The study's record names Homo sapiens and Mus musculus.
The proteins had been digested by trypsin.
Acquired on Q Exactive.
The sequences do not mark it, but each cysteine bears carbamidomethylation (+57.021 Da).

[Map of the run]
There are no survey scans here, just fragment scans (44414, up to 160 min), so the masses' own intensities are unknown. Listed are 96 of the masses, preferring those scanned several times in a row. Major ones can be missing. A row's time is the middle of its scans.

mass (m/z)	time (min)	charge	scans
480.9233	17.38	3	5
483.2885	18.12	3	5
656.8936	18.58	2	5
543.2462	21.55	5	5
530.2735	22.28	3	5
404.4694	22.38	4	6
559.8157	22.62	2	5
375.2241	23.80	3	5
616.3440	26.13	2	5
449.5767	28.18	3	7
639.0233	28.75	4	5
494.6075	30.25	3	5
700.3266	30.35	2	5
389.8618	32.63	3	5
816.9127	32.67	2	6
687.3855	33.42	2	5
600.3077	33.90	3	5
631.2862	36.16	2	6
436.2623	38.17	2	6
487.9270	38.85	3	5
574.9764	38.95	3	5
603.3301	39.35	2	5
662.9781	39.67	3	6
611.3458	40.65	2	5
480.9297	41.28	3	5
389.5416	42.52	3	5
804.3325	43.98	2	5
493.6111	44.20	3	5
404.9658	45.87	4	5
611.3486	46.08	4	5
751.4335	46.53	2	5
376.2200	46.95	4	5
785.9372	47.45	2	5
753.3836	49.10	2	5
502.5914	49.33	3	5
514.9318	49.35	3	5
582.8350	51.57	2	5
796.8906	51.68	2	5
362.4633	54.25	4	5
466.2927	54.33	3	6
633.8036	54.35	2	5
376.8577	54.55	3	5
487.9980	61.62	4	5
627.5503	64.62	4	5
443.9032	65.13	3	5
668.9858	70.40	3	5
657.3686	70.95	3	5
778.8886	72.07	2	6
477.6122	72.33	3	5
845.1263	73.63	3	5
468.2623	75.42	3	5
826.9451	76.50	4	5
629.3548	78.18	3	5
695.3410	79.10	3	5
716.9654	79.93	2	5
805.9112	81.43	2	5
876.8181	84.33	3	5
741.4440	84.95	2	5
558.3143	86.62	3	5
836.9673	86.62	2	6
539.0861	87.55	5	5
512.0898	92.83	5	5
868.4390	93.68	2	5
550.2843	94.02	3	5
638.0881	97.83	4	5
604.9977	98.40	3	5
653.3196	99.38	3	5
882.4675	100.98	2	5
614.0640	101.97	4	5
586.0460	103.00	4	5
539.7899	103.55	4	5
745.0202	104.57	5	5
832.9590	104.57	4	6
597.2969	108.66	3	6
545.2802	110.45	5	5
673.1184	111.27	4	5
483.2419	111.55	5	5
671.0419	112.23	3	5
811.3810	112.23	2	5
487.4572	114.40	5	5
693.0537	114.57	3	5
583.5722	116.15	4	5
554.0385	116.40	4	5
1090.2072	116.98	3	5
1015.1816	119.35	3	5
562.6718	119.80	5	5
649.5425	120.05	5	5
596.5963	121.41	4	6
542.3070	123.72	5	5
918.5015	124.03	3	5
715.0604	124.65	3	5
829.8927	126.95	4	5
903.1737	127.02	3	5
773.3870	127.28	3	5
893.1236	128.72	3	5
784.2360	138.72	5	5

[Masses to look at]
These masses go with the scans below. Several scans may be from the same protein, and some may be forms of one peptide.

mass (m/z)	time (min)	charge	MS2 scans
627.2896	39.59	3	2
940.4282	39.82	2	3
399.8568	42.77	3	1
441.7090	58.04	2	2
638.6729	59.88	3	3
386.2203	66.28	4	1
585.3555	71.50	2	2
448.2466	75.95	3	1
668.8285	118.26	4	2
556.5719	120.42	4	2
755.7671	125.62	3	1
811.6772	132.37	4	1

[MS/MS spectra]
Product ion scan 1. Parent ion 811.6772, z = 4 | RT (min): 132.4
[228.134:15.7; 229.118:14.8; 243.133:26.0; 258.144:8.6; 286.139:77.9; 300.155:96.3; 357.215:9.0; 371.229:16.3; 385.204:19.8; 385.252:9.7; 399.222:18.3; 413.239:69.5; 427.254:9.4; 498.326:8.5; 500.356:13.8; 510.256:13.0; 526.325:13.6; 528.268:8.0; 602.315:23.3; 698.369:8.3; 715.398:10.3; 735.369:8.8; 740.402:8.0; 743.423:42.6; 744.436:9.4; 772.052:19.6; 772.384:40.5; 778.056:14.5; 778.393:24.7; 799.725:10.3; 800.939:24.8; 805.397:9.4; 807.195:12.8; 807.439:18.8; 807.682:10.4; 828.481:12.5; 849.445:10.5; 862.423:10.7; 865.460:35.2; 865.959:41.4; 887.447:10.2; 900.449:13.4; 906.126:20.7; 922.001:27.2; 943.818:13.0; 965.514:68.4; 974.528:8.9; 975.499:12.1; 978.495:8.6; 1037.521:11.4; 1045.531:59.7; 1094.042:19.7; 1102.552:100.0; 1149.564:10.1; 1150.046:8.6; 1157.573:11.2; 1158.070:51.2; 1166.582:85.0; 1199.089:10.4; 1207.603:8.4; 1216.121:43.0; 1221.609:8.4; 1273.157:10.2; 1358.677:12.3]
Peaks accounted for: -
Candidate: no reliable match

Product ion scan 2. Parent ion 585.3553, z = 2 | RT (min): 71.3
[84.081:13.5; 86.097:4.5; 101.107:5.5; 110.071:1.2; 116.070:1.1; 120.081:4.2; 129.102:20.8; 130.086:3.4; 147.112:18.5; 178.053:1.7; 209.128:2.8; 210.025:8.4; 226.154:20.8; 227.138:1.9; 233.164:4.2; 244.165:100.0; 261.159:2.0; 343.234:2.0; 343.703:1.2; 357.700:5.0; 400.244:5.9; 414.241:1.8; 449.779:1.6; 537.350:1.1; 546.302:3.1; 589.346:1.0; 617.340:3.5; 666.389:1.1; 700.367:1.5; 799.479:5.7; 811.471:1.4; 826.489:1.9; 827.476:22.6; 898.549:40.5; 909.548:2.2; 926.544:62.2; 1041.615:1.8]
Peaks accounted for: y1 +K (147.112) | y2 +P (244.165) | y3 +V (343.234) | y8 (909.548) | b2 +FI (261.159) | b4 +ER (546.302) | b5 +A (617.340) | b6++ +P (357.700) | b7 +L (827.476) | b7++ (414.241) | b8 +V (926.544) | y1-H2O (129.102) | y1-NH3 (130.086) | y2-H2O (226.154) | y2-NH3 (227.138) | a2 (233.164) | a5 (589.346) | a7 (799.479) | a8 (898.549) | K-NH3 immonium (84.081) | L/I immonium (86.097) | K immonium (101.107) | F immonium (120.081)
Candidate: FIERAPLVPK
Probability correct: 99%
Protein: Large ribosomal subunit protein uL16m (MRPL16, Q9NX20)

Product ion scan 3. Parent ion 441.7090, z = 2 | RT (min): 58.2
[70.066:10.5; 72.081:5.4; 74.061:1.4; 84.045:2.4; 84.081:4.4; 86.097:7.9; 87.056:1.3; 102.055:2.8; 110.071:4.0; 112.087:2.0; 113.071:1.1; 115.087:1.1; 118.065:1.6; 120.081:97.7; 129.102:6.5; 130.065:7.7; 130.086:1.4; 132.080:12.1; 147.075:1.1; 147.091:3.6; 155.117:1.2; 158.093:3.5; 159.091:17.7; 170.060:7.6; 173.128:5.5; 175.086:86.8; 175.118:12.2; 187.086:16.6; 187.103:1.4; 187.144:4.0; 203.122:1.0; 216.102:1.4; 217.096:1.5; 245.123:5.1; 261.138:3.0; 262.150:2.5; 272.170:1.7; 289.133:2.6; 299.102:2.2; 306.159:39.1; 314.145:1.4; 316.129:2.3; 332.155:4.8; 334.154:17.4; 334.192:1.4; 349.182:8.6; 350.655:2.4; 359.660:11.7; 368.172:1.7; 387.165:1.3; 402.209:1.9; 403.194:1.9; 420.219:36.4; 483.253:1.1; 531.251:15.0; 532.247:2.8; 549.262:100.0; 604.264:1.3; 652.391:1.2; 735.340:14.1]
Peaks accounted for: y1 +R (175.118) | y5 (549.262) | y6 +W (735.340) | y6++ (368.172) | b2 +FW (334.154) | y1-NH3 (158.093) | y5-H2O (531.251) | y6-NH3++ (359.660) | a2 (306.159) | E-H2O immonium (84.045) | E immonium (102.055) | R-NH3 immonium (112.087) | F immonium (120.081) | W immonium (159.091)
Candidate: FWSSAER
Probability correct: 45%
Not ruled out: none of these (55%)
Protein: Dcun1d4 protein (Dcun1d4, Q8K2C2, Mus musculus), if the peptide is right

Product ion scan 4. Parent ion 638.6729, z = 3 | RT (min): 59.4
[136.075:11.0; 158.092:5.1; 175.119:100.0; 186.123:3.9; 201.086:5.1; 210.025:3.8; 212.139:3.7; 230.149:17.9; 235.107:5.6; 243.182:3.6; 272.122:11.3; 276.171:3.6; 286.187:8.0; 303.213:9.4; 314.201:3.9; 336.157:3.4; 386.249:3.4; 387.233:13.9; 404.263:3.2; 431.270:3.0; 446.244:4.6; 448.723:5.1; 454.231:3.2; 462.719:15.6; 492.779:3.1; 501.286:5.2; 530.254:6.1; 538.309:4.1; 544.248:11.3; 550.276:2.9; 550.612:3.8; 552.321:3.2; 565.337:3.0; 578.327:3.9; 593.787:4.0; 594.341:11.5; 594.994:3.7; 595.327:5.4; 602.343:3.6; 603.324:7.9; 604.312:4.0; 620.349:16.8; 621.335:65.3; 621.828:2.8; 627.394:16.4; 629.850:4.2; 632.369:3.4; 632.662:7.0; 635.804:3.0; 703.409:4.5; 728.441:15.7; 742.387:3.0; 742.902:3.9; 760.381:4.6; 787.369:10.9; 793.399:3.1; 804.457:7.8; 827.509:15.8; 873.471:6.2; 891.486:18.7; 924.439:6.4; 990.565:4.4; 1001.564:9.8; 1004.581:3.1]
Peaks accounted for: y1 +R (175.119) | y4 +KAG (431.270) | y6 +PV (627.394) | y6++ (314.201) | y7 +T (728.441) | y8 +V (827.509) | y9 +Y (990.565) | y11++ +DH (621.828) | y18+++ (594.994) | b9 (787.369) | b10 +H (924.439) | b10++ (462.719) | b11++ +Y (544.248) | b12++ +V (593.787) | y1-NH3 (158.092) | b13-NH3++ (635.804) | precursor-H2O+++ (632.662) | int(GK) (186.123) | Y immonium (136.075) | y18+++ 13C (595.327)
Candidate: MGGGKGAIDHYVTPVKAGR
Probability correct: 90%
Protein: Large ribosomal subunit protein uL16m (MRPL16, Q9NX20)

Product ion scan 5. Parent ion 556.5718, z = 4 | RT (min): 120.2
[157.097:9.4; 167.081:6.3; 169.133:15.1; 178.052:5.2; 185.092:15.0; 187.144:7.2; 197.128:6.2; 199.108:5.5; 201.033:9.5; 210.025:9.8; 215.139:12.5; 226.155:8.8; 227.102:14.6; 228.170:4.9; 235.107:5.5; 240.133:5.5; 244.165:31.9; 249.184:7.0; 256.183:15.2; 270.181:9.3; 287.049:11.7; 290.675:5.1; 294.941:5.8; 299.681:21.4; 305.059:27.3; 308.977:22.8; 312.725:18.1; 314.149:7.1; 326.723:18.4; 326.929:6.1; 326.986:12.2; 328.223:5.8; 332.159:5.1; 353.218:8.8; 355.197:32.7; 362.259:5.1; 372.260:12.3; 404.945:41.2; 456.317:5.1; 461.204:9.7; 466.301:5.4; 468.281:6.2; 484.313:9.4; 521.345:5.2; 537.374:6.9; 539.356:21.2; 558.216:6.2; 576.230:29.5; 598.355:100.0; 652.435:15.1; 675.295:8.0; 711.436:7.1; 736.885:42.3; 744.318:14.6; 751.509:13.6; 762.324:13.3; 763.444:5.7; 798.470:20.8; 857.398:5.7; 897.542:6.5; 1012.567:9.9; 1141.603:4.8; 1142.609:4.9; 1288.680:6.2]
Peaks accounted for: y2 +PK (244.165) | y3 +K (372.260) | y5 +PE (598.355) | y5++ (299.681) | y6 +I (711.436) | y7 +S (798.470) | y8 +V (897.542) | y9 +D (1012.567) | y10 +E (1141.603) | y11 +F (1288.680) | y13++ +PS (736.885) | b2 +VK (228.170) | b6 (652.435) | b6++ (326.723) | b7 +V (751.509) | y2-H2O (226.155) | y5-H2O++ (290.675) | b5-H2O (537.374) | int(PSF-H2O) (314.149) | int(TLL) (328.223) | int(PSF) (332.159) | int(PEK) (355.197) | int(KTLL) (456.317) | int(PSFE) (461.204) | int(IPEK) (468.281) | int(PSFED) (576.230) | int(PSFEDV) (675.295) | y10 13C (1142.609)
Candidate: VKTLLPVPSFEDVSIPEKPK
Probability correct: 98%
Protein: Large ribosomal subunit protein uL16m (MRPL16, Q9NX20)

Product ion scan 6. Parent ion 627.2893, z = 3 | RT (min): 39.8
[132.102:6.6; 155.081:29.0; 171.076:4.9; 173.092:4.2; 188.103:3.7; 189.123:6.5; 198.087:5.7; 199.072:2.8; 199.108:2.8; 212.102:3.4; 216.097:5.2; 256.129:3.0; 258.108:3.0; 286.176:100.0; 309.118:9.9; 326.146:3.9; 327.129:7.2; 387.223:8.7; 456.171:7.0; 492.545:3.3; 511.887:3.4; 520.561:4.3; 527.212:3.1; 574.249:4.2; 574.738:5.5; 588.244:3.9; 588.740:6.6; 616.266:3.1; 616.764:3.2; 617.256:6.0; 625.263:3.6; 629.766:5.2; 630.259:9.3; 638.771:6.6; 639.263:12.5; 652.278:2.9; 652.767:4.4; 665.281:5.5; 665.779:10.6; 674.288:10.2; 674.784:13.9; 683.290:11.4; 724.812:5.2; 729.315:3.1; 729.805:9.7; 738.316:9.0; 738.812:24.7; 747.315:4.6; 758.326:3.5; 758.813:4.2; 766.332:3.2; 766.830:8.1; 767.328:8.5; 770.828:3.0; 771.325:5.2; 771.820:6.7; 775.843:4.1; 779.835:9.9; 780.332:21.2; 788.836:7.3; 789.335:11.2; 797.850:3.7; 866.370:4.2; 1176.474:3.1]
Peaks accounted for: y1 +I (132.102) | y2 +G (189.123) | y3 +P (286.176) | y4 +T (387.223) | b2 +QS (216.097) | b13++ (683.290) | b14++ +Q (747.315) | b15++ +T (797.850) | b2-H2O (198.087) | b2-NH3 (199.072) | b3-H2O (326.146) | b3-NH3 (327.129) | b4-NH3 (456.171) | b5-NH3 (527.212) | b11-NH3 (1176.474) | b11-H2O++ (588.244) | b11-NH3++ (588.740) | b12-H2O++ (638.771) | b12-NH3++ (639.263) | b13-H2O++ (674.288) | b13-NH3++ (674.784) | b14-H2O++ (738.316) | b14-NH3++ (738.812) | b15-H2O++ (788.836) | b15-NH3++ (789.335) | b17-NH3++ (866.370) | a2 (188.103) | int(PG) (155.081) | int(TA) (173.092) | int(TP) (199.108) | int(TPG) (256.129) | int(QE) (258.108)
Candidate: QSQEASNHSSHTAQTPGI
Probability correct: 90%
Protein: Large ribosomal subunit protein bL17m (MRPL17, Q9NRX2)

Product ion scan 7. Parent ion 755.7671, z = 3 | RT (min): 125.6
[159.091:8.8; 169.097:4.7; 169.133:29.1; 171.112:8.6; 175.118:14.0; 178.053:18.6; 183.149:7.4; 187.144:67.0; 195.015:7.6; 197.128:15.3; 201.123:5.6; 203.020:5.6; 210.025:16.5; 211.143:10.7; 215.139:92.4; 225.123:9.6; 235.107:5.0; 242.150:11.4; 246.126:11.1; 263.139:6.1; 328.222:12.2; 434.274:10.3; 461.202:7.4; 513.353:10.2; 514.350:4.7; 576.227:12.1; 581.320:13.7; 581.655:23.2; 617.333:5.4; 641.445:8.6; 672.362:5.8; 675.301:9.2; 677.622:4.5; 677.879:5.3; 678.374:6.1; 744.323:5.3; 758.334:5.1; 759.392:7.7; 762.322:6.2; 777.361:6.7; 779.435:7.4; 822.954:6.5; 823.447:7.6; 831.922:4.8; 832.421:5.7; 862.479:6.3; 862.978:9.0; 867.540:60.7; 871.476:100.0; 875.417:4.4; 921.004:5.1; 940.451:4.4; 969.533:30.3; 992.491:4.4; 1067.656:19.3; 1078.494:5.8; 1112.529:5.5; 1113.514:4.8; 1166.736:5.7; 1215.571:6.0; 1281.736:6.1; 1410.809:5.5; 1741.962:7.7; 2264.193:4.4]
Peaks accounted for: y1 +R (175.118) | y4 +PKL (513.353) | y5 +K (641.445) | y7 +PE (867.540) | y7++ (434.274) | y9 +SI (1067.656) | y10 +V (1166.736) | y11 +D (1281.736) | y12 +E (1410.809) | y13++ +F (779.435) | y14++ +S (822.954) | y15 +P (1741.962) | y15++ (871.476) | y16++ +V (921.004) | y17++ +P (969.533) | b2 +TL (215.139) | b3 +L (328.222) | y15-H2O++ (862.479) | b2-H2O (197.128) | a2 (187.144) | int(LP-CO) (183.149) | int(SI) (201.123) | int(LP) (211.143) | int(SF) (235.107) | int(PSFE) (461.202) | int(PSFED) (576.227) | int(PSFEDV) (675.301) | y15-H2O++ 13C (862.978)
Candidate: TLLPVPSFEDVSIPEKPKLR
Probability correct: 99%
Protein: Large ribosomal subunit protein uL16m (MRPL16, Q9NX20)

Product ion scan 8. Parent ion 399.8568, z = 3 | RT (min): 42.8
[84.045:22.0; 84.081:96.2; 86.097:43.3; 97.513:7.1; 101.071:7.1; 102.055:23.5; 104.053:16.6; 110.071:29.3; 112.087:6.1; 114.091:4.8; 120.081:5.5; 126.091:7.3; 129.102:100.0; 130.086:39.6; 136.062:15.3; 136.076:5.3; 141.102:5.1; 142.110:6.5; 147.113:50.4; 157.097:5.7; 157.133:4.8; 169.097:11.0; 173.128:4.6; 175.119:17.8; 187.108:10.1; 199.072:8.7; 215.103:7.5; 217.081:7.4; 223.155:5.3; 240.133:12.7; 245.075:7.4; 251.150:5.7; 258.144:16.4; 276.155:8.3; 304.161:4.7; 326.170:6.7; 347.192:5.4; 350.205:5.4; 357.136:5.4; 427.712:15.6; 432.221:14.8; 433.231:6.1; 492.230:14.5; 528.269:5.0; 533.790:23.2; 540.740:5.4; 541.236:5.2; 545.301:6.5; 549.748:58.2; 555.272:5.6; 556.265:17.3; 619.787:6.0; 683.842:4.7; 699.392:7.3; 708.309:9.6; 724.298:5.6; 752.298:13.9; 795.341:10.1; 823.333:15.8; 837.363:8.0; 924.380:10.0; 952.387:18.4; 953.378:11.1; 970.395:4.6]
Peaks accounted for: y1 +K (147.113) | y2 +E (276.155) | y3 +A (347.192) | y7++ (427.712) | y8++ +E (492.230) | y9++ +D (549.748) | b2 +VD (215.103) | y1-H2O (129.102) | y1-NH3 (130.086) | y2-H2O (258.144) | y9-H2O++ (540.740) | y9-NH3++ (541.236) | a2 (187.108) | E-H2O immonium (84.045) | K-NH3 immonium (84.081) | E immonium (102.055) | M immonium (104.053) | R-NH3 immonium (112.087) | Y immonium (136.076)
Candidate: VDEMRGYAEK
Probability correct: 99%
Protein: Large ribosomal subunit protein bL17m (MRPL17, Q9NRX2)

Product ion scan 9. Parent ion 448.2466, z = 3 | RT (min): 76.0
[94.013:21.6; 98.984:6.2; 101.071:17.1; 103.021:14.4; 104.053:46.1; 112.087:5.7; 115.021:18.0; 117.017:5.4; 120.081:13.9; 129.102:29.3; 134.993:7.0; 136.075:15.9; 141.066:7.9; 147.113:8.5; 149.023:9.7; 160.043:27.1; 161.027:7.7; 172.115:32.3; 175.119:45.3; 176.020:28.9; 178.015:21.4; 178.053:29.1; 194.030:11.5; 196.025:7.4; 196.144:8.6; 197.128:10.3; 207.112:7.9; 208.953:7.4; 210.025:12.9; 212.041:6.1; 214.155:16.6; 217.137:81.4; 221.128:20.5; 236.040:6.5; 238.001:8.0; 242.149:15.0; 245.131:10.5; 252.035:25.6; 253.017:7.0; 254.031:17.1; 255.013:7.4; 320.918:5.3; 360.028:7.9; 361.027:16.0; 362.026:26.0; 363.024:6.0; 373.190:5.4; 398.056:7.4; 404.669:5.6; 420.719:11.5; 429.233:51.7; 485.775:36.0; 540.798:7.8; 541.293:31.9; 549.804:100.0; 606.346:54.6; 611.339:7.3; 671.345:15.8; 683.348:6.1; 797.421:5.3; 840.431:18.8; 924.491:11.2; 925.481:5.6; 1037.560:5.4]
Peaks accounted for: y1 +R (175.119) | y7++ (429.233) | y8++ +I (485.775) | y9++ +Q (549.804) | y10++ +L (606.346) | b2 +ML (245.131) | b3 +Q (373.190) | y7-NH3 (840.431) | y7-NH3++ (420.719) | y9-H2O++ (540.798) | y9-NH3++ (541.293) | a2 (217.137) | int(LQ-CO) (214.155) | int(LQ) (242.149) | int(PNRSLD) (683.348) | Q immonium (101.071) | M immonium (104.053) | R-NH3 immonium (112.087)
Candidate: MLQIPNRSLDR
Probability correct: 99%
Protein: Large ribosomal subunit protein bL17m (MRPL17, Q9NRX2)

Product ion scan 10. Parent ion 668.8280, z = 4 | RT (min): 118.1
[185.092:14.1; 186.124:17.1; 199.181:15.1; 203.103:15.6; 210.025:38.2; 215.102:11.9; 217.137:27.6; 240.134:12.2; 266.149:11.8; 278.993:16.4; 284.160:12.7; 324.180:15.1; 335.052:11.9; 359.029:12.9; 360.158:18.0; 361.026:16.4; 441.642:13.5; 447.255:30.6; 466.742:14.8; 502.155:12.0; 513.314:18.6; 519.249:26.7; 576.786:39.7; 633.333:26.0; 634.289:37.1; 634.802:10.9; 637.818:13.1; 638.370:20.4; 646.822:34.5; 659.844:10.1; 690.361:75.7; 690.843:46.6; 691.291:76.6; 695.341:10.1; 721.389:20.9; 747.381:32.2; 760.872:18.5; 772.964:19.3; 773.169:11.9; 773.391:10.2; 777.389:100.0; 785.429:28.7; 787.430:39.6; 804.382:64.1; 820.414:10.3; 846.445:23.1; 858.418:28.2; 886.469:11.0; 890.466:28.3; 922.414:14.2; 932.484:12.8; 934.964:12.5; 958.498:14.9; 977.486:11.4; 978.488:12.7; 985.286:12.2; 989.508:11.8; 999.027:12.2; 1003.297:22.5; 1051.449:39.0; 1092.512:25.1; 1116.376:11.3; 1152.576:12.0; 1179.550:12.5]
Peaks accounted for: y4 (519.249) | y5 +D (634.289) | y6 +G (691.291) | y7 +L (804.382) | y8 +K (932.484) | y8++ (466.742) | y9 +G (989.508) | y10 +Y (1152.576) | y10++ (576.786) | y12++ +ID (690.843) | y13++ +L (747.381) | y22+++ (858.418) | b2 +VD (215.102) | b8 (922.414) | b9 +E (1051.449) | b10 +K (1179.550) | b11++ +L (646.822) | b13++ +ID (760.872) | b16++ +YGK (934.964) | b11-H2O++ (637.818)
Candidate: VDEMRGYAEKLIDYGKLGDTNER
Probability correct: 99%
Protein: Large ribosomal subunit protein bL17m (MRPL17, Q9NRX2)

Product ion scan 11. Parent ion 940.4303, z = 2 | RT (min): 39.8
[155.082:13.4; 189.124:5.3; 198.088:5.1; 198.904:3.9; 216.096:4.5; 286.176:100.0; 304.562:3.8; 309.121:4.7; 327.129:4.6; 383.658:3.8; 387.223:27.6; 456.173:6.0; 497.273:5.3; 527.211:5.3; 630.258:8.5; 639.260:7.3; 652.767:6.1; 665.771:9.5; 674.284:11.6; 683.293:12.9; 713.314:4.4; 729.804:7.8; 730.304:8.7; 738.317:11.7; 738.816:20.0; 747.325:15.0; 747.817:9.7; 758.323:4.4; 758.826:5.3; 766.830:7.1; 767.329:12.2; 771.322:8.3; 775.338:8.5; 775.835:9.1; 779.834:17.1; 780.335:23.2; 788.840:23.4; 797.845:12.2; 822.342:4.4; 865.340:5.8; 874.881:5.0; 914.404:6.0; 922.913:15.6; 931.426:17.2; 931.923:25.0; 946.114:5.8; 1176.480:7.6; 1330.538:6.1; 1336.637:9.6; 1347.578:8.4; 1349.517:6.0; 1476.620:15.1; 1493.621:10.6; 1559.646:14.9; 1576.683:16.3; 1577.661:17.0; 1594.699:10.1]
Same neutral mass as scan 6, at another charge and at about the same time. Recurring here: that scan's b2, b13++, b14++, b15++, y2, y3 and y4.
Peaks accounted for: y2 +GI (189.124) | y3 +P (286.176) | y4 +T (387.223) | y13 (1336.637) | b2 +QS (216.096) | b13++ (683.293) | b14 +Q (1493.621) | b14++ (747.325) | b15 +T (1594.699) | b15++ (797.845) | b17++ +PG (874.881) | y5-H2O (497.273) | b2-H2O (198.088) | b3-NH3 (327.129) | b4-NH3 (456.173) | b5-NH3 (527.211) | b8-NH3 (865.340) | b11-NH3 (1176.480) | b12-NH3++ (639.260) | b13-H2O (1347.578) | b13-H2O++ (674.284) | b14-NH3 (1476.620) | b14-H2O++ (738.317) | b14-NH3++ (738.816) | b15-H2O (1576.683) | b15-NH3 (1577.661) | b15-H2O++ (788.840) | precursor-H2O++ (931.426) | precursor-NH3++ (931.923) | int(PG) (155.082)
Candidate: QSQEASNHSSHTAQTPGI
Probability correct: 90%
Protein: Large ribosomal subunit protein bL17m (MRPL17, Q9NRX2)

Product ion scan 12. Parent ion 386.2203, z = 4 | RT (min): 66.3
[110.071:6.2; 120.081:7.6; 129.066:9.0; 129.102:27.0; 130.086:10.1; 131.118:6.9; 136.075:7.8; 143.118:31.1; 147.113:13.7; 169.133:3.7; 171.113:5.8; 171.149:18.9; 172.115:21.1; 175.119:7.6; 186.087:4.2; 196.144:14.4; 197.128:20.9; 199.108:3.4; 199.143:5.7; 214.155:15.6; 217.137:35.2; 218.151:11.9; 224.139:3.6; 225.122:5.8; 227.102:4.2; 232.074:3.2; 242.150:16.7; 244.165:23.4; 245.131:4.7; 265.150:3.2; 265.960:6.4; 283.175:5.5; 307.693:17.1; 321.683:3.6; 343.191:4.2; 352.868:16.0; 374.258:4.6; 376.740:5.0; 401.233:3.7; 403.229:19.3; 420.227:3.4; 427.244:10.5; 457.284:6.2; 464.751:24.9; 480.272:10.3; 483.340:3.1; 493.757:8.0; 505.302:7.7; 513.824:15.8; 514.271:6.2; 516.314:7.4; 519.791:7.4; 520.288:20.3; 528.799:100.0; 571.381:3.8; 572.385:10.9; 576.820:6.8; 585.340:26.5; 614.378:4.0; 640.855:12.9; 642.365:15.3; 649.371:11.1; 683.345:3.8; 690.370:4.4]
Against scan 9, the neutral mass is about 199.13 Da heavier. Shared peaks include scan 9's b2. Shifted by that mass, divided by the ion's charge: that scan's y7++ to 528.799 (y9++ here), y8++ to 585.340 (y10++ here), y9++ to 649.371 (y11++ here).
Peaks accounted for: y1 +K (147.113) | y2 +A (218.151) | y8++ (480.272) | y9++ +P (528.799) | y9+++ (352.868) | y10++ +I (585.340) | y11++ +Q (649.371) | b2 +ML (245.131) | b7++ (427.244) | y1-H2O (129.102) | y1-NH3 (130.086) | y9-H2O++ (519.791) | y9-NH3++ (520.288) | y10-NH3++ (576.820) | y11-NH3++ (640.855) | a2 (217.137) | int(PNRSLD) (683.345)
Candidate: MLQIPNRSLDRAK
Probability correct: 99%
Protein: Large ribosomal subunit protein bL17m (MRPL17, Q9NRX2)

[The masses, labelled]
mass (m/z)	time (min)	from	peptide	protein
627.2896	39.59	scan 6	QSQEASNHSSHTAQTPGI	MRPL17
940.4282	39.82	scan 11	QSQEASNHSSHTAQTPGI	MRPL17
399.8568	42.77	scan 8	VDEMRGYAEK	MRPL17
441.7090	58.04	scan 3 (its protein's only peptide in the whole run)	FWSSAER (only a guess)	Dcun1d4, if the peptide is right (rests on one peptide)
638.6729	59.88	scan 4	MGGGKGAIDHYVTPVKAGR	MRPL16
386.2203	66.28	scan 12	MLQIPNRSLDRAK	MRPL17
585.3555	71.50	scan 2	FIERAPLVPK	MRPL16
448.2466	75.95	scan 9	MLQIPNRSLDR	MRPL17
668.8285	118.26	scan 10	VDEMRGYAEKLIDYGKLGDTNER	MRPL17
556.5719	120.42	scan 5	VKTLLPVPSFEDVSIPEKPK	MRPL16
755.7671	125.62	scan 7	TLLPVPSFEDVSIPEKPKLR	MRPL16
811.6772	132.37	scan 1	unassigned	-

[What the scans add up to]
- Scans 2, 4, 5 and 7: 4 peptides of Large ribosomal subunit protein uL16m (MRPL16, Q9NX20). These scans cover residues 30-61 and 140-158 of its 251 residues.
- Scans 6, 8, 9, 10, 11 and 12: 5 peptides of Large ribosomal subunit protein bL17m (MRPL17, Q9NRX2). These scans cover residues 49-71, 107-119 and 158-175 of its 175 residues.